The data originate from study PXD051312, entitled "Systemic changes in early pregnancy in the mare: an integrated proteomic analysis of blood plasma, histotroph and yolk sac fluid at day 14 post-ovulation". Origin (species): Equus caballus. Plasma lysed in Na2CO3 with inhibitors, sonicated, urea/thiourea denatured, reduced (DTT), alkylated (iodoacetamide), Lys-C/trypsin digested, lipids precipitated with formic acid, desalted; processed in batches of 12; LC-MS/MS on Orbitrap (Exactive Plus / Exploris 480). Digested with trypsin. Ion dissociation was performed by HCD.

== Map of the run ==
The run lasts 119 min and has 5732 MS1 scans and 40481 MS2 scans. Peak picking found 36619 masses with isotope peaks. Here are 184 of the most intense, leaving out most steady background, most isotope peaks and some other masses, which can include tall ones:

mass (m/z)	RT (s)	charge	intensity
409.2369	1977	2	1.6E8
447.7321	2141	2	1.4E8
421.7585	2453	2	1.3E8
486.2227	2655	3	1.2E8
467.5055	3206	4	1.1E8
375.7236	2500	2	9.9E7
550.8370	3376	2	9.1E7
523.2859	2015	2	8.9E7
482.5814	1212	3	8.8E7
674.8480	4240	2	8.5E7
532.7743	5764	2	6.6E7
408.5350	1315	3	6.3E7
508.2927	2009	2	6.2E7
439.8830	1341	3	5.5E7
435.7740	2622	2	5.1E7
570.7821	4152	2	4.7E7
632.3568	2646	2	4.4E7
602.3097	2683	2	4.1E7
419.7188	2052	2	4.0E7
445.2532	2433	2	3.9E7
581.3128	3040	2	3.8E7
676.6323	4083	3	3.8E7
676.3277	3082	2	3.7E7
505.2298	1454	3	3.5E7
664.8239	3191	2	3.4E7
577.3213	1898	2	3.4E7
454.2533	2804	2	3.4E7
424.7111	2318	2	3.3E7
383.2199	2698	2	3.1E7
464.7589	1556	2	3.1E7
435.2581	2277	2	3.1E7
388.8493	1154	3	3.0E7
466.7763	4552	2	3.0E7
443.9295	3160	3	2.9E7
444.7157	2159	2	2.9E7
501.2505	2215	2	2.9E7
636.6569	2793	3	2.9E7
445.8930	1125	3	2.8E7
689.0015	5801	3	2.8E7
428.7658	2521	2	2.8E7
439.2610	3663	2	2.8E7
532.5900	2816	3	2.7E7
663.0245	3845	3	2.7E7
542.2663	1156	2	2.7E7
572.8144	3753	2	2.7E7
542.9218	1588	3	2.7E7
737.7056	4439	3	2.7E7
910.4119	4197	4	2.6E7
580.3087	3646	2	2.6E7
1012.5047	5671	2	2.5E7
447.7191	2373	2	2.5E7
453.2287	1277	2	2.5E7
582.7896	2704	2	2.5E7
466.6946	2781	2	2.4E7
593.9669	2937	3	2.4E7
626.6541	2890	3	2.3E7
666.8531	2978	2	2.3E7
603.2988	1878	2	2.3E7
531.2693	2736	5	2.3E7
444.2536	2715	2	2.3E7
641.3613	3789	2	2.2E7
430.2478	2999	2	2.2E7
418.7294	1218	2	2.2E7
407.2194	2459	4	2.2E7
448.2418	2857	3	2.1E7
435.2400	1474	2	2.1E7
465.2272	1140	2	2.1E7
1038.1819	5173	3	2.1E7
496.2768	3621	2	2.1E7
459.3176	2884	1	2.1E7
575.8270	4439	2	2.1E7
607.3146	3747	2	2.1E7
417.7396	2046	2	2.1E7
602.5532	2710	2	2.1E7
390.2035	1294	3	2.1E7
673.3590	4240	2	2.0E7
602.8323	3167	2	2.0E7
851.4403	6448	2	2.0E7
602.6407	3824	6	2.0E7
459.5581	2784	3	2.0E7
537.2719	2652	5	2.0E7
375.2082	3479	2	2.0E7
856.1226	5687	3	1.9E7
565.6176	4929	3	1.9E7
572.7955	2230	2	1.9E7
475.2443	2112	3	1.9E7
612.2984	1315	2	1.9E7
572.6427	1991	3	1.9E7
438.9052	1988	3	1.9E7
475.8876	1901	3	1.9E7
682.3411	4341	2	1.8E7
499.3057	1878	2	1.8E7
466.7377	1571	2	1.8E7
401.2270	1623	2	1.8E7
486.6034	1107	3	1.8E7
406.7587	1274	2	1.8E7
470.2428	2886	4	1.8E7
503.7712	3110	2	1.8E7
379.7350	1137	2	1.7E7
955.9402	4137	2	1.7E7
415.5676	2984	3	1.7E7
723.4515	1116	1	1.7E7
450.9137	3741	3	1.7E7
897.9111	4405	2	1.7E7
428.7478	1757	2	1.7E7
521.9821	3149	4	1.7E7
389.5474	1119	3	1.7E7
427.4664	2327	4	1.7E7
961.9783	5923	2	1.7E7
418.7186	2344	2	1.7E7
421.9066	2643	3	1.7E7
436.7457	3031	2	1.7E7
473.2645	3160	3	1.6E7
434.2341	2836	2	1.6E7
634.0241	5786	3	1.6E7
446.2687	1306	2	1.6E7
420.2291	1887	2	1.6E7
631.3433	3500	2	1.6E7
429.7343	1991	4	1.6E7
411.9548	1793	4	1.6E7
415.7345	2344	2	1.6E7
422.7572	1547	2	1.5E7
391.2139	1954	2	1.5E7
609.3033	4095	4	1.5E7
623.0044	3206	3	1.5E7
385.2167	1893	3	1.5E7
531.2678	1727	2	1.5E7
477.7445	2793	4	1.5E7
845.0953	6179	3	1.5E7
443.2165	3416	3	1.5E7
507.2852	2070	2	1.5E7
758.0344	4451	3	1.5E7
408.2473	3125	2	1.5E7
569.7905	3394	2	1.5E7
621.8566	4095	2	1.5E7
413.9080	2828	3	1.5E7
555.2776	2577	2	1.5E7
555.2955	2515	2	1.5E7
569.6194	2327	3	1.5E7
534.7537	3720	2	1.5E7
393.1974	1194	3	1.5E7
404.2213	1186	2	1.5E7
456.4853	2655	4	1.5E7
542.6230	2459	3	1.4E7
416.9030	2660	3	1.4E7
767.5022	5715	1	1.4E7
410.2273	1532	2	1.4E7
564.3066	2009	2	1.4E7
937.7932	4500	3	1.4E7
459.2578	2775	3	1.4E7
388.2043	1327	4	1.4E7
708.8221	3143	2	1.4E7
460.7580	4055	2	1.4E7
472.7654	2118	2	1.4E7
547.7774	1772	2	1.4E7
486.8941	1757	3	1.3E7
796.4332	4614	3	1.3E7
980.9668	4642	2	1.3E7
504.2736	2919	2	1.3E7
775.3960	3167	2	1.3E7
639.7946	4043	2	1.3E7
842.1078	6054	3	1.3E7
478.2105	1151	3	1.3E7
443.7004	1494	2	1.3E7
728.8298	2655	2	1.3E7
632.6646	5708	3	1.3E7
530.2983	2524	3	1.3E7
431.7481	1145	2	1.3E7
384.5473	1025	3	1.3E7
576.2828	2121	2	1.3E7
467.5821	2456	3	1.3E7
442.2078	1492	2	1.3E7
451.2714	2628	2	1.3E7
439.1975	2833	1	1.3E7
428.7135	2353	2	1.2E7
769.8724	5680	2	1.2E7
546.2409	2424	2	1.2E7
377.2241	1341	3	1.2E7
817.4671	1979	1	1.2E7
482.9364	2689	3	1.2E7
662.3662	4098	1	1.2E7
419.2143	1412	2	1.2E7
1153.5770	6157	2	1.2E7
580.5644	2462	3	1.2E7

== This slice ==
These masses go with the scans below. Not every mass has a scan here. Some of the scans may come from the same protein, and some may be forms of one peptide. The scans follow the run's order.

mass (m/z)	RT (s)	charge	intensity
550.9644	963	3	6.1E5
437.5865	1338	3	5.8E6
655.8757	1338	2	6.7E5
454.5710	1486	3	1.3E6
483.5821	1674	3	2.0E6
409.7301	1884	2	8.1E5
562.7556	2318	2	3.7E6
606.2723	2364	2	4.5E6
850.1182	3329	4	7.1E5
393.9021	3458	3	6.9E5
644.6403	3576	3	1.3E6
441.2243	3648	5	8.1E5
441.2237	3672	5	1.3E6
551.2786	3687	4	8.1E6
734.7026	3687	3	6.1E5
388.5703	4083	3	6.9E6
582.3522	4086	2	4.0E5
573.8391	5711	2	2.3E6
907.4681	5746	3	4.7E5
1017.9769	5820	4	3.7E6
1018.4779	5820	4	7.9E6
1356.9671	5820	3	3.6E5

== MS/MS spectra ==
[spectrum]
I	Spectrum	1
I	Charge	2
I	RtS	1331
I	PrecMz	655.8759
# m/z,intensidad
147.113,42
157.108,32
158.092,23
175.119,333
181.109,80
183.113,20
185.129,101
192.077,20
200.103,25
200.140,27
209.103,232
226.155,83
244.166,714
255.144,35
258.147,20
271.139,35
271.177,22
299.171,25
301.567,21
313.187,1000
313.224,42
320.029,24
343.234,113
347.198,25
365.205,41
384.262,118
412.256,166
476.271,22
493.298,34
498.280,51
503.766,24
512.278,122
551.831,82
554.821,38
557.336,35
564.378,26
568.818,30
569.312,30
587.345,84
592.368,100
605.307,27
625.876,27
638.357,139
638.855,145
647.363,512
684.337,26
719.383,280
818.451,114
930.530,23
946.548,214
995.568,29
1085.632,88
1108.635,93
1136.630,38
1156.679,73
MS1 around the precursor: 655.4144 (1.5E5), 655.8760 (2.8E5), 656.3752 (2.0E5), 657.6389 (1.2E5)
Peak annotations:
- 175.119: y_1+
- 719.383: y_6+
- 818.451: y_7+
- 946.548: y_8+
- 551.831: y_9++
- 587.345: y_10++
- 209.103: b_2+
- 365.205: b_3+
- 493.298: b_4+
- 592.368: b_5+
- 512.278: b_9++
- 1136.630: b_10+
- 568.818: b_10++
- 157.108: y_1-H2O+
- 158.092: y_1-NH3+
- 271.177: y_2-NH3+
- 605.307: y_5-NH3+
- 1085.632: y_9-NH3+
- 347.198: b_3-H2O+
- 476.271: b_4-NH3+
- 503.766: b_9-NH3++
- 181.109: a_2+
- 1108.635: a_10+
- 647.363: prec-NH3++
First choice: HARKVPNGYLR [99%]
Source protein: Tartrate-resistant acid phosphatase type 5 (ACP5, F6WFF6)

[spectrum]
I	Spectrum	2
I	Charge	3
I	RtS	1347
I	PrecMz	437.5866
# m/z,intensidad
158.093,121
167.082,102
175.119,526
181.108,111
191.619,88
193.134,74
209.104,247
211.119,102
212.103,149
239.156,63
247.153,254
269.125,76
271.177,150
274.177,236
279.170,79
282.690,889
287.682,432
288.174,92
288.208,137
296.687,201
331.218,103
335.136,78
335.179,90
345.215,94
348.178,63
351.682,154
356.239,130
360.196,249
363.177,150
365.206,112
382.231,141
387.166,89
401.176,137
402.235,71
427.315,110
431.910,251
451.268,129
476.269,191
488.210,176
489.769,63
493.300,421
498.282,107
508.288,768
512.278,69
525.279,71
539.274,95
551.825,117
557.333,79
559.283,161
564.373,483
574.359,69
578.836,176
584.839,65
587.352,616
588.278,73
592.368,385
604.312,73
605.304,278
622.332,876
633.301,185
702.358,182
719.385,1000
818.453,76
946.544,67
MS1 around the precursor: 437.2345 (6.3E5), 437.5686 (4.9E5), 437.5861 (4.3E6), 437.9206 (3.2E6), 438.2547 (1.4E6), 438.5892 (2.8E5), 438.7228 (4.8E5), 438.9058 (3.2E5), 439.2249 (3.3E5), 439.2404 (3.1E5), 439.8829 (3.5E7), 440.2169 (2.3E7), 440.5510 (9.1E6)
The same neutral mass as scan 1, at another charge and at about the same time. Shared peaks include scan 1's b_5+, b_9++, y_1+, y_6+, y_7+, y_8+, y_9++ and y_10++.
Peak annotations:
- 175.119: y_1+
- 451.268: y_3+
- 508.288: y_4+
- 622.332: y_5+
- 719.385: y_6+
- 360.196: y_6++
- 818.453: y_7+
- 946.544: y_8+
- 551.825: y_9++
- 587.352: y_10++
- 209.104: b_2+
- 365.206: b_3+
- 493.300: b_4+
- 247.153: b_4++
- 592.368: b_5+
- 296.687: b_5++
- 345.215: b_6++
- 402.235: b_7++
- 512.278: b_9++
- 158.093: y_1-NH3+
- 271.177: y_2-NH3+
- 605.304: y_5-NH3+
- 702.358: y_6-NH3+
- 351.682: y_6-NH3++
- 578.836: y_10-NH3++
- 348.178: b_3-NH3+
- 476.269: b_4-NH3+
- 574.359: b_5-H2O+
- 287.682: b_5-H2O++
- 288.174: b_5-NH3++
- 181.108: a_2+
- 564.373: a_5+
- 431.910: prec-NH3+++
- 212.103: internal PN
- 269.125: internal PNG
- 335.136: internal NGY
- 356.239: internal ARK
First choice: HARKVPNGYLR [99%]
Source protein: Tartrate-resistant acid phosphatase type 5 (ACP5, F6WFF6)

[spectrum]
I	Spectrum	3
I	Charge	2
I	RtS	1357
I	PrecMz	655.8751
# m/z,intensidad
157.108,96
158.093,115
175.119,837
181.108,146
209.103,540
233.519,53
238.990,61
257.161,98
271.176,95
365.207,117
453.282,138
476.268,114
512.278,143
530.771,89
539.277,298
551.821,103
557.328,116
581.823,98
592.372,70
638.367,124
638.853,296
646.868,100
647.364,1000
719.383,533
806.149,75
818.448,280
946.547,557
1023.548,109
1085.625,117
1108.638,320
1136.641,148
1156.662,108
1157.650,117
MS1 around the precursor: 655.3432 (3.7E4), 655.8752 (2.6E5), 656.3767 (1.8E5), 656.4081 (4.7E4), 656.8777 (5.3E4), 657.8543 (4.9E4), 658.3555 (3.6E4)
Same precursor as scan 1 and at about the same time. Recurring here: scan 1's b_3+, b_5+, b_9++, b_10+, y_1+, y_6+, y_7+ and y_8+.
Peak annotations:
- 175.119: y_1+
- 719.383: y_6+
- 818.448: y_7+
- 946.547: y_8+
- 209.103: b_2+
- 365.207: b_3+
- 592.372: b_5+
- 1023.548: b_9+
- 512.278: b_9++
- 1136.641: b_10+
- 157.108: y_1-H2O+
- 158.093: y_1-NH3+
- 271.176: y_2-NH3+
- 1085.625: y_9-NH3+
- 1156.662: y_10-NH3+
- 476.268: b_4-NH3+
- 181.108: a_2+
- 1108.638: a_10+
- 646.868: prec-H2O++
- 647.364: prec-NH3++
First choice: HARKVPNGYLR [99%]
Source protein: Tartrate-resistant acid phosphatase type 5 (ACP5, F6WFF6)

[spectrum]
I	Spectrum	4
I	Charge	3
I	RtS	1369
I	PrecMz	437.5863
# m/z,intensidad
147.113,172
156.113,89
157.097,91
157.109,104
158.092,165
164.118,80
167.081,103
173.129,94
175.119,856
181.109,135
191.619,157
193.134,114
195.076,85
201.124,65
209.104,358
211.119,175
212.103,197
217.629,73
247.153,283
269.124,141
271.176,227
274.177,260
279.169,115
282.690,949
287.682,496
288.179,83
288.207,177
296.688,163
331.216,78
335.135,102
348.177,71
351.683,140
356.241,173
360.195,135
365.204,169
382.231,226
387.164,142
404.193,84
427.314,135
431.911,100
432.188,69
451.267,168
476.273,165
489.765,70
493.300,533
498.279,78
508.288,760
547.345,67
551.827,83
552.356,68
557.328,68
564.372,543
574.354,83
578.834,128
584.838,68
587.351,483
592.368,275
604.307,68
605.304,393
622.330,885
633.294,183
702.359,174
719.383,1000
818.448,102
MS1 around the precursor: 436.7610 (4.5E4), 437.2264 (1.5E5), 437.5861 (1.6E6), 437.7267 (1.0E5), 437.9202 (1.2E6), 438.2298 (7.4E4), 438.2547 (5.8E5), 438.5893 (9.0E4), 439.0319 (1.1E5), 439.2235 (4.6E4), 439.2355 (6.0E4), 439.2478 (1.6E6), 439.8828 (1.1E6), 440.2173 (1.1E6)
Same neutral mass as scan 1, in a different charge state. Shared peaks include scan 1's b_3+, b_4+, b_5+, y_1+, y_6+, y_7+, y_9++ and y_10++.
Peak annotations:
- 175.119: y_1+
- 451.267: y_3+
- 508.288: y_4+
- 622.330: y_5+
- 719.383: y_6+
- 360.195: y_6++
- 818.448: y_7+
- 551.827: y_9++
- 587.351: y_10++
- 209.104: b_2+
- 365.204: b_3+
- 493.300: b_4+
- 247.153: b_4++
- 592.368: b_5+
- 296.688: b_5++
- 157.109: y_1-H2O+
- 158.092: y_1-NH3+
- 271.176: y_2-NH3+
- 605.304: y_5-NH3+
- 702.359: y_6-NH3+
- 351.683: y_6-NH3++
- 578.834: y_10-NH3++
- 348.177: b_3-NH3+
- 476.273: b_4-NH3+
- 574.354: b_5-H2O+
- 287.682: b_5-H2O++
- 181.109: a_2+
- 564.372: a_5+
- 431.911: prec-NH3+++
- 212.103: internal PN
- 269.124: internal PNG
- 335.135: internal NGY
- 356.241: internal ARK
- 432.188: internal PNGY
First choice: HARKVPNGYLR [99%]
Source protein: Tartrate-resistant acid phosphatase type 5 (ACP5, F6WFF6)

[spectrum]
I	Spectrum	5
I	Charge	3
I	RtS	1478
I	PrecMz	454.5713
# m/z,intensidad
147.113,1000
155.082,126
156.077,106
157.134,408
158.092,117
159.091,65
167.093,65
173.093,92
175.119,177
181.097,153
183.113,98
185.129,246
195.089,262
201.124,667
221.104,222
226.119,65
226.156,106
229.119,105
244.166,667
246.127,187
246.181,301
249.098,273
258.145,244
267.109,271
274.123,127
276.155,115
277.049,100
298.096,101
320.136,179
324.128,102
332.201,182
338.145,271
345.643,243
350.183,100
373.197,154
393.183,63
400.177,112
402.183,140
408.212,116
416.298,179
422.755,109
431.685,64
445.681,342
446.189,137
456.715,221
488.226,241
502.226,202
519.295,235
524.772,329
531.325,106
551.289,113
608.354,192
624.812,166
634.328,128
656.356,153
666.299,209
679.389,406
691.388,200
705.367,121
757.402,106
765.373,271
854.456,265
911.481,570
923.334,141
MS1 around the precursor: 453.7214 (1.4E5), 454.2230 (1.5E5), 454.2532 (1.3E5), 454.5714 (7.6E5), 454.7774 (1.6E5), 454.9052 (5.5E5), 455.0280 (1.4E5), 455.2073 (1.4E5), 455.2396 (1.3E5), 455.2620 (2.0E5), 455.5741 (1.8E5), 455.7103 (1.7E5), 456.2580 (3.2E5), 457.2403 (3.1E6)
Peak annotations:
- 147.113: y_1+
- 246.181: y_2+
- 519.295: y_4+
- 656.356: y_5+
- 757.402: y_6+
- 854.456: y_7+
- 911.481: y_8+
- 524.772: y_9++
- 350.183: y_9+++
- 624.812: y_11++
- 185.129: b_2+
- 226.119: b_4++
- 502.226: b_9++
- 157.134: a_2+
- 320.136: internal AEH-H2O
- 324.128: internal EHG
- 338.145: internal AEH
First choice: IAEHGPTHC(+57.02)LVK [99%]
Source protein: Tartrate-resistant acid phosphatase type 5 (ACP5, F6WFF6)

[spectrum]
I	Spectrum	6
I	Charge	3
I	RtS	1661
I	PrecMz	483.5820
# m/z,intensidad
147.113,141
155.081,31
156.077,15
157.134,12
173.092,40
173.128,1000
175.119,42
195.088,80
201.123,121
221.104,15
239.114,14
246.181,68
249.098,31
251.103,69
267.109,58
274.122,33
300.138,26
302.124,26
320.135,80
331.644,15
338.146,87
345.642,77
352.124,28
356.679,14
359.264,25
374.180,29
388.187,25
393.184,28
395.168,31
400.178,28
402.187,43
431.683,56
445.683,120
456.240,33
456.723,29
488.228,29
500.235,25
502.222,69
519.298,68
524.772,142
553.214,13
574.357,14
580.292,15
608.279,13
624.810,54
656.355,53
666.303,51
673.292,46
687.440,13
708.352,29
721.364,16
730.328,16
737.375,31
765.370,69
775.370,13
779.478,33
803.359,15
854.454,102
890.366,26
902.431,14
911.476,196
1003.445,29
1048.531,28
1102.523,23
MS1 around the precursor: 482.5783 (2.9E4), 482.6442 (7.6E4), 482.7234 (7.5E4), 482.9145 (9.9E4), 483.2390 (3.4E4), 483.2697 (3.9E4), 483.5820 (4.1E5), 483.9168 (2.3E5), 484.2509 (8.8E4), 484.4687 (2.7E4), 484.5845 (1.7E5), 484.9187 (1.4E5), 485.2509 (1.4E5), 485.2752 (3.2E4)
Relative to scan 5, this peptide measures about 87.03 Da heavier. Shared peaks include that scan's y_1+, y_2+, y_4+, y_5+, y_7+, y_8+, y_9++ and y_11++.
Peak annotations:
- 147.113: y_1+
- 246.181: y_2+
- 359.264: y_3+
- 519.298: y_4+
- 656.355: y_5+
- 854.454: y_7+
- 911.476: y_8+
- 456.240: y_8++
- 1048.531: y_9+
- 524.772: y_9++
- 624.810: y_11++
- 201.123: b_2+
- 580.292: y_10-H2O++
- 775.370: b_8-H2O+
- 388.187: b_8-H2O++
- 456.723: b_9-H2O++
- 173.128: a_2+
- 155.081: internal GP
- 195.088: internal HG
- 221.104: internal TH-H2O
- 239.114: internal TH
- 249.098: internal EH-H2O
- 267.109: internal EH
- 274.122: internal C(+57.02)L
- 320.135: internal AEH-H2O
- 338.146: internal AEH
- 395.168: internal AEHG
- 708.352: internal PTHC(+57.02)LV
First choice: SIAEHGPTHC(+57.02)LVK [99%]
Source protein: Tartrate-resistant acid phosphatase type 5 (ACP5, F6WFF6)

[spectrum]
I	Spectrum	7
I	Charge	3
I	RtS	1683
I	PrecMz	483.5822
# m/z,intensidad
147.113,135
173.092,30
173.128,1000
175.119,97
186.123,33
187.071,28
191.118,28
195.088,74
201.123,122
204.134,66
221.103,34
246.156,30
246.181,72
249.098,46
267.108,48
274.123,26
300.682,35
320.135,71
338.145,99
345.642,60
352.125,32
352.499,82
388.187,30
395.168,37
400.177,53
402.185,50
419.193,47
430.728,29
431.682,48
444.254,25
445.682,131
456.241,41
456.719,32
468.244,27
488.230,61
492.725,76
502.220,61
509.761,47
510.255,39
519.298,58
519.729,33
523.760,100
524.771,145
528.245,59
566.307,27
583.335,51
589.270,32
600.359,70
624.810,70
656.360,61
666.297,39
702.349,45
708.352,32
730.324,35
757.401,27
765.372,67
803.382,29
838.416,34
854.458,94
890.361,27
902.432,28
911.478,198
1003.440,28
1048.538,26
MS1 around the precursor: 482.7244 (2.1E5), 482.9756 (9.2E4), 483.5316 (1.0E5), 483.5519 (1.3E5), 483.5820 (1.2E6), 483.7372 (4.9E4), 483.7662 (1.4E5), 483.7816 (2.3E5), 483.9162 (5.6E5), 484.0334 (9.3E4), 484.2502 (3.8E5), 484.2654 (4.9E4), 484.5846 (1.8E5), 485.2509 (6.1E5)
The same precursor as scan 6 and at about the same time. The peaks in common include scan 6's y_4+, y_5+, y_7+, y_8+, y_8++, y_9+, y_9++ and y_11++.
Peak annotations:
- 147.113: y_1+
- 246.181: y_2+
- 519.298: y_4+
- 656.360: y_5+
- 757.401: y_6+
- 854.458: y_7+
- 911.478: y_8+
- 456.241: y_8++
- 1048.538: y_9+
- 524.771: y_9++
- 624.810: y_11++
- 201.123: b_2+
- 388.187: b_8-H2O++
- 456.719: b_9-H2O++
- 173.128: a_2+
- 195.088: internal HG
- 249.098: internal EH-H2O
- 267.108: internal EH
- 274.123: internal C(+57.02)L
- 320.135: internal AEH-H2O
- 338.145: internal AEH
- 395.168: internal AEHG
- 708.352: internal PTHC(+57.02)LV
First choice: SIAEHGPTHC(+57.02)LVK [99%]
Source protein: Tartrate-resistant acid phosphatase type 5 (ACP5, F6WFF6)

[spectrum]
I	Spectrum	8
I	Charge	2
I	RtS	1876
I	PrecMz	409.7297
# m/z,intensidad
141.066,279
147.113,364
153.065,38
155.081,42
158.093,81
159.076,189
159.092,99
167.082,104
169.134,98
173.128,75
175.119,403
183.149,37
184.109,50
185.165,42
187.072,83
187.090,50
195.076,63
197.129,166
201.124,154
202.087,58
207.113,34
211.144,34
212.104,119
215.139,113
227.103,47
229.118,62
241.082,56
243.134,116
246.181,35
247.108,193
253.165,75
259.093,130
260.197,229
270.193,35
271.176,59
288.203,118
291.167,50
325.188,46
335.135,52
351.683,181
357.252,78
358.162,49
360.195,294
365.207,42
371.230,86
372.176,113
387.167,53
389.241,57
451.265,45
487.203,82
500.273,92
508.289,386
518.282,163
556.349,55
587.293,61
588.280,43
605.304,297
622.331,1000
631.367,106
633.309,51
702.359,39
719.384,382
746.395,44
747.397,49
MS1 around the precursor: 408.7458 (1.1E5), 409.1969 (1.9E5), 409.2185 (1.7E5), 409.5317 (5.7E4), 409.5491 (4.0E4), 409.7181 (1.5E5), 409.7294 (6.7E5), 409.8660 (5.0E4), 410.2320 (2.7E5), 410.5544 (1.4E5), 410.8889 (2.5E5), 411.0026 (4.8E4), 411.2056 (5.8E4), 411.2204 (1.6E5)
Against scan 4, this peptide measures about 492.29 Da lighter. Shared peaks include that scan's y_1+, y_3+, y_4+, y_5+, y_6+ and y_6++.
Peak annotations:
- 175.119: y_1+
- 288.203: y_2+
- 451.265: y_3+
- 508.289: y_4+
- 622.331: y_5+
- 719.384: y_6+
- 360.195: y_6++
- 197.129: b_2+
- 158.093: y_1-NH3+
- 270.193: y_2-H2O+
- 271.176: y_2-NH3+
- 605.304: y_5-NH3+
- 702.359: y_6-NH3+
- 351.683: y_6-NH3++
- 169.134: a_2+
- 184.109: internal PN-CO
- 212.104: internal PN
- 335.135: internal NGY
First choice: VPNGYLR [99%]
Source protein: Tartrate-resistant acid phosphatase type 5 (ACP5, F6WFF6)

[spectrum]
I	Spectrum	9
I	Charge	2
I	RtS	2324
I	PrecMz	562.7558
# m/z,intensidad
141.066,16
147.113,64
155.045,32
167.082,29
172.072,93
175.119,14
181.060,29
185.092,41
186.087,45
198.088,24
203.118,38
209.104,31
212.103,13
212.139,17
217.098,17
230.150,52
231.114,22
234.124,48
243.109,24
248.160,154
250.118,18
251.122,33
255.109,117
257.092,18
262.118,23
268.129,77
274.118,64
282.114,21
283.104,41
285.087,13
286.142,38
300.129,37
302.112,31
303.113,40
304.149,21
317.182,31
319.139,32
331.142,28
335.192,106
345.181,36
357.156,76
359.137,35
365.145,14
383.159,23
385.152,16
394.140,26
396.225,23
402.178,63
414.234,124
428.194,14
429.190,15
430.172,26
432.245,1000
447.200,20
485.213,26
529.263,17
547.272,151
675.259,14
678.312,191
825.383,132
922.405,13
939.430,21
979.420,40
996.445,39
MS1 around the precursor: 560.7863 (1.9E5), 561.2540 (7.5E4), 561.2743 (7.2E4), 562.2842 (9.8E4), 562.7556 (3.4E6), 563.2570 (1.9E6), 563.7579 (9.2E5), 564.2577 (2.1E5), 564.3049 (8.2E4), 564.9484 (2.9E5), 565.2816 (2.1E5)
Peak annotations:
- 147.113: y_1+
- 248.160: y_2+
- 335.192: y_3+
- 432.245: y_4+
- 547.272: y_5+
- 678.312: y_6+
- 825.383: y_7+
- 939.430: y_8+
- 996.445: y_9+
- 186.087: b_3+
- 300.129: b_4+
- 447.200: b_5+
- 230.150: y_2-H2O+
- 317.182: y_3-H2O+
- 414.234: y_4-H2O+
- 529.263: y_5-H2O+
- 922.405: y_8-NH3+
- 979.420: y_9-NH3+
- 283.104: b_4-NH3+
- 429.190: b_5-H2O+
- 430.172: b_5-NH3+
- 675.259: b_7-H2O+
- 167.082: internal PS-H2O
- 172.072: internal GN
- 185.092: internal PS
- 234.124: internal NF-CO
- 243.109: internal AGN
- 262.118: internal NF
- 268.129: internal PST-H2O
- 286.142: internal PST
- 319.139: internal GNF
- 394.140: internal FMD
First choice: GAGNFMDPSTK [99%]
Source protein: Tartrate-resistant acid phosphatase type 5 (ACP5, F6WFF6)

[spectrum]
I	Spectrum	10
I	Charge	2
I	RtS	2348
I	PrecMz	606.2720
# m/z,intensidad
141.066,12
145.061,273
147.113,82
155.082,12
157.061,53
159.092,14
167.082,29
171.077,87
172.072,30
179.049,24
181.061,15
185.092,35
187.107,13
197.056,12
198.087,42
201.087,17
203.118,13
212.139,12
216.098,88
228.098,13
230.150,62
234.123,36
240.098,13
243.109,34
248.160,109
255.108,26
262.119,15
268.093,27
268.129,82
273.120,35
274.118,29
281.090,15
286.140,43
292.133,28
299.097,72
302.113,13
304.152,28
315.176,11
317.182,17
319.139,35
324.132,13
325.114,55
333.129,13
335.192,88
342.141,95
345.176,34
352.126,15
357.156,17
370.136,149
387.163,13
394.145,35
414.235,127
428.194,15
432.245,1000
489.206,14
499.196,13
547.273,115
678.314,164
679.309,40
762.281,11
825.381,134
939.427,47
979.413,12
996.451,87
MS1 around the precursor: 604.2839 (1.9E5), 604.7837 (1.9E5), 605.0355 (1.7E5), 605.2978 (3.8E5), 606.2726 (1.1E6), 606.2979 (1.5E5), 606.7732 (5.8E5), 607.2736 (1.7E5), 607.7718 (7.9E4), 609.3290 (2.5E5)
Against scan 9, the neutral mass is about 87.03 Da heavier. Recurring here: scan 9's y_2+, y_3+, y_4+, y_5+, y_6+, y_7+, y_8+ and y_9+. Moved by the same mass: that scan's b_3+ to 273.120 (b_4+ here), b_4+ to 387.163 (b_5+ here).
Peak annotations:
- 147.113: y_1+
- 248.160: y_2+
- 335.192: y_3+
- 432.245: y_4+
- 547.273: y_5+
- 678.314: y_6+
- 825.381: y_7+
- 939.427: y_8+
- 996.451: y_9+
- 145.061: b_2+
- 216.098: b_3+
- 273.120: b_4+
- 387.163: b_5+
- 230.150: y_2-H2O+
- 317.182: y_3-H2O+
- 414.235: y_4-H2O+
- 979.413: y_9-NH3+
- 198.087: b_3-H2O+
- 255.108: b_4-H2O+
- 370.136: b_5-NH3+
- 762.281: b_8-H2O+
- 167.082: internal PS-H2O
- 172.072: internal GN
- 185.092: internal PS
- 234.123: internal NF-CO
- 243.109: internal AGN
- 262.119: internal NF
- 268.129: internal PST-H2O
- 286.140: internal PST
- 319.139: internal GNF
- 394.145: internal FMD
First choice: SGAGNFMDPSTK [99%]
Source protein: Tartrate-resistant acid phosphatase type 5 (ACP5, F6WFF6)

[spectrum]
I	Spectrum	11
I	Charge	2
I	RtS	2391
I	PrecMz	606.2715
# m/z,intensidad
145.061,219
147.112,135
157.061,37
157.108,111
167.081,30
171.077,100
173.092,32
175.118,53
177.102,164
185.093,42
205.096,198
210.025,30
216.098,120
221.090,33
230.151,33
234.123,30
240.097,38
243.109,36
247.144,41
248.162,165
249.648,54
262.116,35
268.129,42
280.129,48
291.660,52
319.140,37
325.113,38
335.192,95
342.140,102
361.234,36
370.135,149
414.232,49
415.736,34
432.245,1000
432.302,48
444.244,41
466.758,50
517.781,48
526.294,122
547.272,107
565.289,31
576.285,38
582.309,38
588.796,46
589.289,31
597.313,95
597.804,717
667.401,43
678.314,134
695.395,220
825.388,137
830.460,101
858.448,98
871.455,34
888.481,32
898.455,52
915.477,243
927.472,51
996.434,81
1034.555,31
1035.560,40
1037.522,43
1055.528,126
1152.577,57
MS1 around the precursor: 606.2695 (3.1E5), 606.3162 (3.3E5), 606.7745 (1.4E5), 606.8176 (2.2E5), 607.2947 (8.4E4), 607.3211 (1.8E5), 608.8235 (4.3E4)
The same precursor as scan 10. Recurring here: that scan's y_1+, y_2+, y_3+, y_4+, y_5+, y_6+, y_7+ and y_9+.
Peak annotations:
- 147.112: y_1+
- 248.162: y_2+
- 335.192: y_3+
- 432.245: y_4+
- 547.272: y_5+
- 678.314: y_6+
- 825.388: y_7+
- 996.434: y_9+
- 145.061: b_2+
- 216.098: b_3+
- 230.151: y_2-H2O+
- 414.232: y_4-H2O+
- 370.135: b_5-NH3+
- 243.109: internal AGN
- 319.140: internal GNF
First choice: SGAGNFMDPSTK [99%]
Source protein: Tartrate-resistant acid phosphatase type 5 (ACP5, F6WFF6)

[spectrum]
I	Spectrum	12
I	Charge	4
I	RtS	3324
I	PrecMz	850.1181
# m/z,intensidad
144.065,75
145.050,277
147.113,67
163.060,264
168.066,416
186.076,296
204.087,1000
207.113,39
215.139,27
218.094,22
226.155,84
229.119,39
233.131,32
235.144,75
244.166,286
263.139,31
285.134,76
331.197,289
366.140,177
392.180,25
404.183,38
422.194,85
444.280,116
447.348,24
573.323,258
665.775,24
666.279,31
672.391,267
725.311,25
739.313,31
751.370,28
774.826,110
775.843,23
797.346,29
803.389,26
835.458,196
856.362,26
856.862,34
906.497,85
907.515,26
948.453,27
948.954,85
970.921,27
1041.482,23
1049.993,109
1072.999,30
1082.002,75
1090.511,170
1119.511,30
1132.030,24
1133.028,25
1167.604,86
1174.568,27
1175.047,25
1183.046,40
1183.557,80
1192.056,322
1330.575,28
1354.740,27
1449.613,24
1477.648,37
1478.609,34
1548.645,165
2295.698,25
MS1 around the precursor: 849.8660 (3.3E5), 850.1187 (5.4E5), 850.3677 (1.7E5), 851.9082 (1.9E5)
Peak annotations:
- 147.113: y_1+
- 244.166: y_2+
- 331.197: y_3+
- 444.280: y_4+
- 573.323: y_5+
- 672.391: y_6+
- 835.458: y_7+
- 906.497: y_8+
- 1167.604: y_11+
- 948.453: y_18++
- 285.134: b_2+
- 422.194: b_3+
- 226.155: y_2-H2O+
- 404.183: b_3-H2O+
- 144.065: HexNAc fragment
- 168.066: HexNAc-2H2O
- 186.076: HexNAc-H2O
- 204.087: HexNAc
- 366.140: HexHexNAc
- 1090.511: Y0++
- 1192.056: Y1++
- 229.119: internal VE
- 235.144: internal YV-CO
- 263.139: internal YV
- 392.180: internal YVE
- 948.954: y_18++ isotope
First choice: FHHGTN(+1216.42)TSMGGFAYVEISPK with an M+1 precursor [90%]
Source protein: Tartrate-resistant acid phosphatase type 5 (ACP5, F6WFF6)

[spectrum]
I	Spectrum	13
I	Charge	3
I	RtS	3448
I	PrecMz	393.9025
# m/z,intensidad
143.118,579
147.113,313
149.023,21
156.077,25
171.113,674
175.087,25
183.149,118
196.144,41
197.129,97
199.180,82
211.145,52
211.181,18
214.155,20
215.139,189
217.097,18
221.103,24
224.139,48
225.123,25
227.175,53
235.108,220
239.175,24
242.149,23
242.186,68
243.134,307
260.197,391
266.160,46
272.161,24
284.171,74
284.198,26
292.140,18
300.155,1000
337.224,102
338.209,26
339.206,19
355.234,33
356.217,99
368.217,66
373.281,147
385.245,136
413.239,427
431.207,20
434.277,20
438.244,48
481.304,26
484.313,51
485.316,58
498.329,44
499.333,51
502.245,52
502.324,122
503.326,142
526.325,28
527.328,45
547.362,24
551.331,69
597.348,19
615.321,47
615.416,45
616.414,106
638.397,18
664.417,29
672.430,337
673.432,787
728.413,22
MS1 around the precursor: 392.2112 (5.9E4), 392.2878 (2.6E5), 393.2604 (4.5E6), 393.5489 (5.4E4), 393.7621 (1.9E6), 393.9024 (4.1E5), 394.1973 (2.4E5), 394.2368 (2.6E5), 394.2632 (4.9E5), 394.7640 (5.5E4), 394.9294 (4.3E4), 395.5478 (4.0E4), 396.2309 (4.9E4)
Peak annotations:
- 147.113: y_1+
- 284.171: y_2+
- 431.207: y_3+
- 502.245: y_4+
- 728.413: y_6+
- 413.239: y_7++
- 526.325: y_9++
- 242.149: b_2+
- 355.234: b_3+
- 266.160: y_2-H2O+
- 438.244: y_4-CH4SO+
- 551.331: y_5-CH4SO+
- 664.417: y_6-CH4SO+
- 224.139: b_2-H2O+
- 225.123: b_2-NH3+
- 337.224: b_3-H2O+
- 338.209: b_3-NH3+
- 434.277: b_4-H2O+
- 547.362: b_5-H2O+
- 214.155: a_2+
First choice: QLLPLLAM(+15.99)HK [99%]
Source protein: Tartrate-resistant acid phosphatase type 5 (ACP5, F6WFF6)
Probable co-eluting peptide: IGIEIIK, 2+, precursor 393.26. Ions: b_2+ 171.113, y_2+ 260.197, b_3+ 284.198, y_3+ 373.281, y_4+ 502.324, y_6+ 672.430

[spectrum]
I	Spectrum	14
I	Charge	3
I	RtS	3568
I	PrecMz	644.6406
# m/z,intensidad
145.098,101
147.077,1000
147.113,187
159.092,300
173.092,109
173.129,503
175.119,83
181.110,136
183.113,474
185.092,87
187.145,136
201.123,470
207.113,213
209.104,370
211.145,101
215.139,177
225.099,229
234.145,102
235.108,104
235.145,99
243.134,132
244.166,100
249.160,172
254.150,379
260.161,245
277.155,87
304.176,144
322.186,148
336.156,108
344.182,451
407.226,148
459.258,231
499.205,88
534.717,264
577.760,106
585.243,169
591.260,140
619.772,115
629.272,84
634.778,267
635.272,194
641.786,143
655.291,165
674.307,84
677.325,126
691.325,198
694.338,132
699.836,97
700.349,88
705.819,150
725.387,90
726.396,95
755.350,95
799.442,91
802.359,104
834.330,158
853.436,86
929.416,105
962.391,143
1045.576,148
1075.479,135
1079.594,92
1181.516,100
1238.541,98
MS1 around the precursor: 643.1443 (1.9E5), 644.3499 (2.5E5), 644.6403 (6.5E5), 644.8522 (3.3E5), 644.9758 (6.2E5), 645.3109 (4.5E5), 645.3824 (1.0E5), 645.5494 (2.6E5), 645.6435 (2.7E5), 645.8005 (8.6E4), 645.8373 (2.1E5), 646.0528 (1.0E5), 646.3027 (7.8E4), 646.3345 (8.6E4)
Peak annotations:
- 147.077: y_1+
- 260.161: y_2+
- 201.123: b_2+
- 577.760: b_10++
- 634.778: b_11++
- 691.325: b_12++
- 755.350: b_13++
- 243.134: y_2-NH3+
- 183.113: b_2-H2O+
- 254.150: b_3-H2O+
- 173.129: a_2+
- 244.166: a_3+
- 336.156: internal TAY
First choice: VTAYLC(+57.02)GHDHNLQYLQ [90%]
Source protein: Tartrate-resistant acid phosphatase type 5 (ACP5, F6WFF6)

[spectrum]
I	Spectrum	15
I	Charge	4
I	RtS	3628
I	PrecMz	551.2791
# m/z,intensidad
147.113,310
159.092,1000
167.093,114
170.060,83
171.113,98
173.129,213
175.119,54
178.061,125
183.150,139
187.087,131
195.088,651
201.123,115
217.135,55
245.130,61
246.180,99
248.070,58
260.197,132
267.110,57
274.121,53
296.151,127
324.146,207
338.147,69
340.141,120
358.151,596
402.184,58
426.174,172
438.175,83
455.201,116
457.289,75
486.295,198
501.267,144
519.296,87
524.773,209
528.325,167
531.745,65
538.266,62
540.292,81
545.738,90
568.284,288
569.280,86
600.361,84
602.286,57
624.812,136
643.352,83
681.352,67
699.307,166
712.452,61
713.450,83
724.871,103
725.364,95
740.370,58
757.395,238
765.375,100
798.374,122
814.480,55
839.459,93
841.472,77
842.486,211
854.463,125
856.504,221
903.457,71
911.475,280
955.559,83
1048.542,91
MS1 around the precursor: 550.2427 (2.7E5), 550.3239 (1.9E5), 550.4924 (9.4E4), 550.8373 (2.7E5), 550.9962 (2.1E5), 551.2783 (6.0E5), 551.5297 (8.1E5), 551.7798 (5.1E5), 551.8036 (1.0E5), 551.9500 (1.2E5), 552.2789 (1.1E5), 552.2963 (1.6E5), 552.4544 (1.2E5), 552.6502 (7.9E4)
Against scan 7, the neutral mass is about 753.36 Da heavier. The peaks in common include scan 7's y_2+, y_4+, y_6+, y_7+, y_8+, y_9+, y_9++ and y_11++.
Peak annotations:
- 147.113: y_1+
- 246.180: y_2+
- 519.296: y_4+
- 757.395: y_6+
- 854.463: y_7+
- 911.475: y_8+
- 1048.542: y_9+
- 524.773: y_9++
- 624.812: y_11++
- 681.352: y_12++
- 724.871: y_13++
- 195.088: b_2+
- 358.151: b_3+
- 455.201: b_4+
- 568.284: b_5+
- 740.370: y_6-NH3+
- 340.141: b_3-H2O+
- 167.093: a_2+
- 540.292: a_5+
- 173.129: internal SI-CO
- 201.123: internal SI
- 267.110: internal EH
- 274.121: internal WS
- 338.147: internal AEH
- 159.092: Imm-W
First choice: GHYPIWSIAEHGPTHC(+57.02)LVK [99%]
Source protein: Tartrate-resistant acid phosphatase type 5 (ACP5, F6WFF6)

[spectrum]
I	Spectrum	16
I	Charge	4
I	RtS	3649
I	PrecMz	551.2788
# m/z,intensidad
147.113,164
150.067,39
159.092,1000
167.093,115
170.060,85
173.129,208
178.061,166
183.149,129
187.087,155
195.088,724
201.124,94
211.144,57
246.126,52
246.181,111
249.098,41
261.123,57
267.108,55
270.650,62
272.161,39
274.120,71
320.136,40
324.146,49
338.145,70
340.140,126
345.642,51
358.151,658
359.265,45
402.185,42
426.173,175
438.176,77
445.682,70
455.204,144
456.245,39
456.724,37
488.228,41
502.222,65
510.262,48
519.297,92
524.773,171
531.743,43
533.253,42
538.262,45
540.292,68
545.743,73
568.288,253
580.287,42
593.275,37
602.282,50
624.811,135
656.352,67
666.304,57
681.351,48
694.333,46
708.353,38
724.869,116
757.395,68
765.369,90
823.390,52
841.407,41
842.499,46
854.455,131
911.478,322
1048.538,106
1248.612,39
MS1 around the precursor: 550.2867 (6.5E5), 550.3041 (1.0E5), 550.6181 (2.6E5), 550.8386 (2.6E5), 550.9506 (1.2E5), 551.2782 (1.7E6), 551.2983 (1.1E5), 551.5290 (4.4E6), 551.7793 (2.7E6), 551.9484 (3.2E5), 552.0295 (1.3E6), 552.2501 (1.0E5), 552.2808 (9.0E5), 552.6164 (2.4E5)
The same precursor as scan 15 and at about the same time. Shared peaks include that scan's y_4+, y_7+, y_8+, y_9+, y_9++, y_11++, y_12++ and y_13++.
Peak annotations:
- 147.113: y_1+
- 246.181: y_2+
- 359.265: y_3+
- 519.297: y_4+
- 656.352: y_5+
- 854.455: y_7+
- 911.478: y_8+
- 456.245: y_8++
- 1048.538: y_9+
- 524.773: y_9++
- 1248.612: y_11+
- 624.811: y_11++
- 681.351: y_12++
- 724.869: y_13++
- 195.088: b_2+
- 358.151: b_3+
- 455.204: b_4+
- 568.288: b_5+
- 841.407: b_7+
- 580.287: y_10-H2O++
- 340.140: b_3-H2O+
- 823.390: b_7-H2O+
- 167.093: a_2+
- 540.292: a_5+
- 173.129: internal SI-CO
- 183.149: internal PI-CO
- 201.124: internal SI
- 211.144: internal PI
- 249.098: internal EH-H2O
- 261.123: internal YP
- 267.108: internal EH
- 272.161: internal SIA
- 274.120: internal WS
- 320.136: internal AEH-H2O
- 338.145: internal AEH
- 708.353: internal PTHC(+57.02)LV
- 159.092: Imm-W
First choice: GHYPIWSIAEHGPTHC(+57.02)LVK [99%]
Source protein: Tartrate-resistant acid phosphatase type 5 (ACP5, F6WFF6)

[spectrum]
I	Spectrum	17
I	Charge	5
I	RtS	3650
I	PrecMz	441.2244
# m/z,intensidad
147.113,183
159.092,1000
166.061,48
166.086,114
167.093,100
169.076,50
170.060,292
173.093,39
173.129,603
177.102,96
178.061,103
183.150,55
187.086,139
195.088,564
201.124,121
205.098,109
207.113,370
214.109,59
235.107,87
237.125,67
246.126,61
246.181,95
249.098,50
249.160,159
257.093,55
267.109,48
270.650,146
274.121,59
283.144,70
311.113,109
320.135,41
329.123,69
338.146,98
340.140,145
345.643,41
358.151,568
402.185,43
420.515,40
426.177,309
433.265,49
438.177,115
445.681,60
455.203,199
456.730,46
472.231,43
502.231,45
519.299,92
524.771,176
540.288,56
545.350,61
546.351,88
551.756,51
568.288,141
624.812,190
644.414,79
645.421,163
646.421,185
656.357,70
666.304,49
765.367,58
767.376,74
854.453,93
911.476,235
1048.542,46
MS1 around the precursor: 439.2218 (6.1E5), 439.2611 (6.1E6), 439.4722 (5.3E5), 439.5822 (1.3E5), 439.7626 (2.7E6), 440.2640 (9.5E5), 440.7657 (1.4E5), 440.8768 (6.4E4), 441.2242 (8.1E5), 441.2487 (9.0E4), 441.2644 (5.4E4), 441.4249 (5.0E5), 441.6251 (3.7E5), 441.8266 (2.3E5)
Same neutral mass as scan 16, at another charge and at about the same time. Shared peaks include scan 16's y_2+, y_4+, y_5+, y_7+, y_8+, y_9+, y_9++ and y_11++.
Peak annotations:
- 147.113: y_1+
- 246.181: y_2+
- 519.299: y_4+
- 656.357: y_5+
- 854.453: y_7+
- 911.476: y_8+
- 1048.542: y_9+
- 524.771: y_9++
- 624.812: y_11++
- 195.088: b_2+
- 358.151: b_3+
- 455.203: b_4+
- 568.288: b_5+
- 340.140: b_3-H2O+
- 167.093: a_2+
- 173.129: internal SI-CO
- 201.124: internal SI
- 249.098: internal EH-H2O
- 267.109: internal EH
- 274.121: internal WS
- 320.135: internal AEH-H2O
- 338.146: internal AEH
- 159.092: Imm-W
First choice: GHYPIWSIAEHGPTHC(+57.02)LVK [99%]
Source protein: Tartrate-resistant acid phosphatase type 5 (ACP5, F6WFF6)

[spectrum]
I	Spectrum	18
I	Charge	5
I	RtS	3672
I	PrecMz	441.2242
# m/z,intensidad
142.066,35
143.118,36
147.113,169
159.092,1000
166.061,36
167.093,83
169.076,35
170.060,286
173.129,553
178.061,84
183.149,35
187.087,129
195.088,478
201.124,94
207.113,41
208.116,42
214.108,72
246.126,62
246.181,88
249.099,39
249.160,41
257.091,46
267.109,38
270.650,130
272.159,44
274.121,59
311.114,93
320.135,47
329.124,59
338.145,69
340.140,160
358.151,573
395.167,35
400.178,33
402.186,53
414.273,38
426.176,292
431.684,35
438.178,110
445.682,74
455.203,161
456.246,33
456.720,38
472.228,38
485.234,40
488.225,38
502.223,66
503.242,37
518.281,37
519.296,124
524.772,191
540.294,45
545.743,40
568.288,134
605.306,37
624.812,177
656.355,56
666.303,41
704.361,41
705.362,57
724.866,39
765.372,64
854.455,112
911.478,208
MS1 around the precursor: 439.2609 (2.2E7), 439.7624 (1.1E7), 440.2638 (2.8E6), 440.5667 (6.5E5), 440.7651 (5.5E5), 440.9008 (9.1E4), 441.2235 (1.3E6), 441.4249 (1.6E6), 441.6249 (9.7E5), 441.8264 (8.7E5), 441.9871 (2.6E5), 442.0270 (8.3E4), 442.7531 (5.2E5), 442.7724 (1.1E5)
The same precursor as scan 17 and at about the same time. Recurring here: scan 17's y_1+, y_2+, y_4+, y_5+, y_7+, y_8+, y_9++ and y_11++.
Peak annotations:
- 147.113: y_1+
- 246.181: y_2+
- 519.296: y_4+
- 656.355: y_5+
- 854.455: y_7+
- 911.478: y_8+
- 456.246: y_8++
- 524.772: y_9++
- 624.812: y_11++
- 724.866: y_13++
- 195.088: b_2+
- 358.151: b_3+
- 455.203: b_4+
- 568.288: b_5+
- 340.140: b_3-H2O+
- 167.093: a_2+
- 540.294: a_5+
- 173.129: internal SI-CO
- 201.124: internal SI
- 249.099: internal EH-H2O
- 267.109: internal EH
- 272.159: internal SIA
- 274.121: internal WS
- 320.135: internal AEH-H2O
- 338.145: internal AEH
- 395.167: internal AEHG
- 159.092: Imm-W
First choice: GHYPIWSIAEHGPTHC(+57.02)LVK [99%]
Source protein: Tartrate-resistant acid phosphatase type 5 (ACP5, F6WFF6)

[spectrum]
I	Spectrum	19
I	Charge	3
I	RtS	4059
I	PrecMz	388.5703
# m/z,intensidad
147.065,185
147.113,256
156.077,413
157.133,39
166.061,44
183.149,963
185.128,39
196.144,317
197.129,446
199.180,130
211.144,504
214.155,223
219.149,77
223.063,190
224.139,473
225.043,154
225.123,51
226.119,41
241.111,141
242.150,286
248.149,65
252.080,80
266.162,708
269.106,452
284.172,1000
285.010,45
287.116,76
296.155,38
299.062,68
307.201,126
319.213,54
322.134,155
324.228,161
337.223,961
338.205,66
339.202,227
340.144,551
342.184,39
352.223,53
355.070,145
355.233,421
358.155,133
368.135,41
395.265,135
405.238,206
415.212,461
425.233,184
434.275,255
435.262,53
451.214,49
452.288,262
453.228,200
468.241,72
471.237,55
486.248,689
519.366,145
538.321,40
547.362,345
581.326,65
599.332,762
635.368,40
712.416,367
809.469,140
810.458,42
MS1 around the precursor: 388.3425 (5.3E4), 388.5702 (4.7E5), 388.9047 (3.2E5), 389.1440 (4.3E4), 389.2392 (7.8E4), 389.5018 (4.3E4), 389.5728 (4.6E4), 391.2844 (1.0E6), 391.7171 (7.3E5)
Relative to scan 13, this peptide measures about 16.00 Da lighter. Shared peaks include that scan's b_2+, b_3+, y_1+ and y_2+. Shifted by that mass, divided by the ion's charge: that scan's y_3+ to 415.212, y_4+ to 486.248, y_6+ to 712.416, y_7++ to 405.238.
Peak annotations:
- 147.113: y_1+
- 284.172: y_2+
- 415.212: y_3+
- 486.248: y_4+
- 599.332: y_5+
- 712.416: y_6+
- 809.469: y_7+
- 405.238: y_7++
- 242.150: b_2+
- 355.233: b_3+
- 452.288: b_4+
- 266.162: y_2-H2O+
- 468.241: y_4-H2O+
- 224.139: b_2-H2O+
- 225.123: b_2-NH3+
- 337.223: b_3-H2O+
- 338.205: b_3-NH3+
- 434.275: b_4-H2O+
- 435.262: b_4-NH3+
- 547.362: b_5-H2O+
- 214.155: a_2+
- 157.133: internal LA-CO
- 183.149: internal LP-CO
- 185.128: internal LA
- 211.144: internal LP
- 241.111: internal MH-CO
- 269.106: internal MH
- 324.228: internal LLP
- 340.144: internal AMH
- 395.265: internal PLLA
- 453.228: internal LAMH
First choice: QLLPLLAMHK [99%]
Source protein: Tartrate-resistant acid phosphatase type 5 (ACP5, F6WFF6)

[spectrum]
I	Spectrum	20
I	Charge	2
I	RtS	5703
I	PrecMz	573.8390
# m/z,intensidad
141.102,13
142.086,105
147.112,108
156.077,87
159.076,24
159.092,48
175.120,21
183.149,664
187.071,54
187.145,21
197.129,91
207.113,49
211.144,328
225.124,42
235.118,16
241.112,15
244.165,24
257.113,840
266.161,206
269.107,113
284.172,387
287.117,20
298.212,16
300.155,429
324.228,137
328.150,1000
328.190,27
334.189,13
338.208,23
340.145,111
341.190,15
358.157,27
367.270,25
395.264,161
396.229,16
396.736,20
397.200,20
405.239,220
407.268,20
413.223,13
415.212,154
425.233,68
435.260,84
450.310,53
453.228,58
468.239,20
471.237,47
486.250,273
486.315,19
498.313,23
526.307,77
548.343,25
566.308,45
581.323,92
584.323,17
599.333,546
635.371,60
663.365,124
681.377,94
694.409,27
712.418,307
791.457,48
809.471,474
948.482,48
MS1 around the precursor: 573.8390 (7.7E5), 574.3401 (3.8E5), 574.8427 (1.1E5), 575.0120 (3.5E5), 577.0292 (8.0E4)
Compared with scan 19, this peptide measures about 17.03 Da lighter. Recurring here: scan 19's y_1+, y_2+, y_3+, y_4+, y_5+, y_6+, y_7+ and y_7++. Shifted by that mass: that scan's b_2+ to 225.124, b_3+ to 338.208, b_4+ to 435.260.
Peak annotations:
- 147.112: y_1+
- 284.172: y_2+
- 415.212: y_3+
- 486.250: y_4+
- 599.333: y_5+
- 712.418: y_6+
- 809.471: y_7+
- 405.239: y_7++
- 225.124: b_2+
- 338.208: b_3+
- 435.260: b_4+
- 548.343: b_5+
- 266.161: y_2-H2O+
- 397.200: y_3-H2O+
- 468.239: y_4-H2O+
- 207.113: b_2-H2O+
- 197.129: a_2+
- 407.268: a_4+
- 298.212: internal LLA
- 324.228: internal LLP
- 340.145: internal AMH
- 395.264: internal PLLA
- 453.228: internal LAMH
- 526.307: internal PLLAM
- 663.365: internal PLLAMH
First choice: (-17.03)-QLLPLLAMHK [99%]
Source protein: Tartrate-resistant acid phosphatase type 5 (ACP5, F6WFF6)

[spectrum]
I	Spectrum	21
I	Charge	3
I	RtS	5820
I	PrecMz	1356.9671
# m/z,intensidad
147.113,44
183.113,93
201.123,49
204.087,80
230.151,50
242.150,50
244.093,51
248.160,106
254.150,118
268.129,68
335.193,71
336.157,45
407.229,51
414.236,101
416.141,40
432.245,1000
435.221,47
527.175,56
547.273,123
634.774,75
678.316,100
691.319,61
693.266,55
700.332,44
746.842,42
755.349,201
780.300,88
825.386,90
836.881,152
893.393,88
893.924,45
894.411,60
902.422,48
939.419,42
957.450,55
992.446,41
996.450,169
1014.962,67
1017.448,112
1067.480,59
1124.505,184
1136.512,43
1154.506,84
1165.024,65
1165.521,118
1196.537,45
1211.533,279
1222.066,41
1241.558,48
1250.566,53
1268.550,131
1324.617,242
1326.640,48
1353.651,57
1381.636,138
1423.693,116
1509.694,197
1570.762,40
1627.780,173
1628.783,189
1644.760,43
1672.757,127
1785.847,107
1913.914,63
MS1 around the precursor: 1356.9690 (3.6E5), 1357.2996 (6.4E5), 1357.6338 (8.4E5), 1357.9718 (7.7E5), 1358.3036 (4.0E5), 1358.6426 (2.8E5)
Compared with scan 14, the neutral mass is about 2136.98 Da heavier. Recurring here: scan 14's b_2+, b_11++, b_12++ and b_13++.
Peak annotations:
- 147.113: y_1+
- 248.160: y_2+
- 335.193: y_3+
- 432.245: y_4+
- 547.273: y_5+
- 678.316: y_6+
- 825.386: y_7+
- 939.419: y_8+
- 996.450: y_9+
- 1067.480: y_10+
- 1124.505: y_11+
- 1211.533: y_12+
- 1324.617: y_13+
- 1423.693: y_14+
- 1570.762: y_15+
- 1627.780: y_16+
- 201.123: b_2+
- 435.221: b_4+
- 902.422: b_8+
- 1017.448: b_9+
- 1154.506: b_10+
- 1268.550: b_11+
- 634.774: b_11++
- 1381.636: b_12+
- 691.319: b_12++
- 1509.694: b_13+
- 755.349: b_13++
- 1672.757: b_14+
- 836.881: b_14++
- 1785.847: b_15+
- 1913.914: b_16+
- 957.450: b_16++
- 1014.962: b_17++
- 1136.512: b_19++
- 1165.024: b_20++
- 230.151: y_2-H2O+
- 414.236: y_4-H2O+
- 183.113: b_2-H2O+
- 254.150: b_3-H2O+
- 746.842: b_13-NH3++
- 1241.558: b_22-NH3++
- 407.229: a_4+
- 1644.760: a_14+
- 242.150: internal LQ
- 244.093: internal QD
- 336.157: internal TAY
- 416.141: internal DENG
- 1165.521: b_20++ isotope
- 1628.783: y_16+ isotope
First choice: VTAYLC(+57.02)GHDHNLQYLQDENGIGFVLSGAGNFMDPSTK [99%]
Source protein: Tartrate-resistant acid phosphatase type 5 (ACP5, F6WFF6)

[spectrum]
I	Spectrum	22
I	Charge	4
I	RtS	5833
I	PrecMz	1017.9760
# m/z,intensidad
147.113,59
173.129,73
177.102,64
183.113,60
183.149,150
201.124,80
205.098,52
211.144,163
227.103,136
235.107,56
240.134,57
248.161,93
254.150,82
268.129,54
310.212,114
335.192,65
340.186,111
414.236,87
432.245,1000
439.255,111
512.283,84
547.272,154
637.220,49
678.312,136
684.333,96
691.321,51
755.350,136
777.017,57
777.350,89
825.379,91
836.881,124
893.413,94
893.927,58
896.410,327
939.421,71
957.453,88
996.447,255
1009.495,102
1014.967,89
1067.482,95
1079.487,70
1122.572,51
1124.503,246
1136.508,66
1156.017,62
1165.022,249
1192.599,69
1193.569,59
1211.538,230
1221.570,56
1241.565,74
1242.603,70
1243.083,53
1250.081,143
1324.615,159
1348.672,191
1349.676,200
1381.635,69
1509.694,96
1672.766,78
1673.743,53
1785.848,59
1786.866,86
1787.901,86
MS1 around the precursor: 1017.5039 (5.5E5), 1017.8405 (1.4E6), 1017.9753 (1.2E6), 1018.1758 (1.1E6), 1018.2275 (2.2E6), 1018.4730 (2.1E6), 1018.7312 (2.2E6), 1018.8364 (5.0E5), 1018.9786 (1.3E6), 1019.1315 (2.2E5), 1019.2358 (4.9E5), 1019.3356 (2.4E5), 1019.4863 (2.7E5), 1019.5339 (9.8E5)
Same neutral mass as scan 21, at another charge and at about the same time. Recurring here: scan 21's y_6+, y_7+, y_8+, y_9+, y_10+, y_11+, y_12+ and y_13+.
Peak annotations:
- 147.113: y_1+
- 248.161: y_2+
- 335.192: y_3+
- 432.245: y_4+
- 547.272: y_5+
- 678.312: y_6+
- 825.379: y_7+
- 939.421: y_8+
- 996.447: y_9+
- 1067.482: y_10+
- 1124.503: y_11+
- 1211.538: y_12+
- 1324.615: y_13+
- 201.124: b_2+
- 1381.635: b_12+
- 691.321: b_12++
- 1509.694: b_13+
- 755.350: b_13++
- 1672.766: b_14+
- 836.881: b_14++
- 1785.848: b_15+
- 957.453: b_16++
- 1014.967: b_17++
- 1079.487: b_18++
- 1136.508: b_19++
- 1165.022: b_20++
- 777.017: b_20+++
- 1221.570: b_21++
- 1250.081: b_22++
- 414.236: y_4-H2O+
- 183.113: b_2-H2O+
- 254.150: b_3-H2O+
- 1156.017: b_20-H2O++
- 1241.565: b_22-NH3++
- 173.129: a_2+
- 177.102: internal GF-CO
- 205.098: internal GF
- 235.107: internal AY
- 777.350: b_20+++ isotope
- 1786.866: b_15+ isotope
First choice: VTAYLC(+57.02)GHDHNLQYLQDENGIGFVLSGAGNFMDPSTK [99%]
Source protein: Tartrate-resistant acid phosphatase type 5 (ACP5, F6WFF6)

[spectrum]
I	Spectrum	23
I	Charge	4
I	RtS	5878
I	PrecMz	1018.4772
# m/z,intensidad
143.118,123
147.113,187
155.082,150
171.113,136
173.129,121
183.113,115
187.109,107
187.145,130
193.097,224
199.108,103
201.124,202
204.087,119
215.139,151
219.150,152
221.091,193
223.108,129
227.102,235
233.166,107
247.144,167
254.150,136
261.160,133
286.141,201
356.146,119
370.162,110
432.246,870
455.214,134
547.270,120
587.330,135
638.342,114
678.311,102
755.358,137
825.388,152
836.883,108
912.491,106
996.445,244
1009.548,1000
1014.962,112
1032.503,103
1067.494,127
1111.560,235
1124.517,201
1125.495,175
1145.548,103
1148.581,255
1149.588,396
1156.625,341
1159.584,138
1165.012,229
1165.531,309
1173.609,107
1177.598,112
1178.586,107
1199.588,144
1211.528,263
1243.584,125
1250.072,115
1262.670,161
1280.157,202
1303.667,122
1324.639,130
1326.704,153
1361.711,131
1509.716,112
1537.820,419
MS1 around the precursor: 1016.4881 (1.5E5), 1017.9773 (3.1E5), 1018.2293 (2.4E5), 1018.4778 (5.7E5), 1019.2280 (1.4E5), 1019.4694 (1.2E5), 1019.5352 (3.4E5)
Peak annotations:
- 147.113: y_1+
- 432.246: y_4+
- 547.270: y_5+
- 678.311: y_6+
- 825.388: y_7+
- 996.445: y_9+
- 1067.494: y_10+
- 1124.517: y_11+
- 1211.528: y_12+
- 1324.639: y_13+
- 201.124: b_2+
- 1509.716: b_13+
- 755.358: b_13++
- 836.883: b_14++
- 1014.962: b_17++
- 1165.012: b_20++
- 1250.072: b_22++
- 183.113: b_2-H2O+
- 254.150: b_3-H2O+
- 173.129: a_2+
- 286.141: internal PST
First choice: VTAYLC(+57.02)GHDHNLQYLQDENGIGFVLSGAGNFMDPSTK with an M+2 precursor [85%]
Source protein: Tartrate-resistant acid phosphatase type 5 (ACP5, F6WFF6)

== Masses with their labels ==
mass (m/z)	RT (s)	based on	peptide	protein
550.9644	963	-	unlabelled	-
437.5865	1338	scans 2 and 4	HARKVPNGYLR	ACP5
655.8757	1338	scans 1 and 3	HARKVPNGYLR	ACP5
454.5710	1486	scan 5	IAEHGPTHC(+57.02)LVK	ACP5
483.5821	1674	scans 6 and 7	SIAEHGPTHC(+57.02)LVK	ACP5
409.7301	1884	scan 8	VPNGYLR	ACP5
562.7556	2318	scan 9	GAGNFMDPSTK	ACP5
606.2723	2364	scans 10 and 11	SGAGNFMDPSTK	ACP5
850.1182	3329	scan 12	FHHGTN(+1216.42)TSMGGFAYVEISPK with an M+1 precursor	ACP5
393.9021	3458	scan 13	QLLPLLAM(+15.99)HK	ACP5
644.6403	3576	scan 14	VTAYLC(+57.02)GHDHNLQYLQ	ACP5
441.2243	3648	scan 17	GHYPIWSIAEHGPTHC(+57.02)LVK	ACP5
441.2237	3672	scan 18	GHYPIWSIAEHGPTHC(+57.02)LVK	ACP5
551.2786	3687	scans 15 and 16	GHYPIWSIAEHGPTHC(+57.02)LVK	ACP5
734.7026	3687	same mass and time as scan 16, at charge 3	GHYPIWSIAEHGPTHC(+57.02)LVK	ACP5
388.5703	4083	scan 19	QLLPLLAMHK	ACP5
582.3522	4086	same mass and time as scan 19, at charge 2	QLLPLLAMHK	ACP5
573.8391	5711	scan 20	(-17.03)-QLLPLLAMHK	ACP5
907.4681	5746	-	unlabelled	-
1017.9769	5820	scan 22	VTAYLC(+57.02)GHDHNLQYLQDENGIGFVLSGAGNFMDPSTK	ACP5
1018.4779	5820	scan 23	VTAYLC(+57.02)GHDHNLQYLQDENGIGFVLSGAGNFMDPSTK with an M+2 precursor	ACP5
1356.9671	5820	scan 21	VTAYLC(+57.02)GHDHNLQYLQDENGIGFVLSGAGNFMDPSTK	ACP5

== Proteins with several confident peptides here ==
- Scans 1, 2, 3, 4, 5, 6, 7, 8, 9, 10, 11, 12, 13, 14, 15, 16, 17, 18, 19, 20, 21, 22 and 23: 11 peptides of Tartrate-resistant acid phosphatase type 5 (ACP5, F6WFF6). These scans cover residues 204-300 of its 335 residues.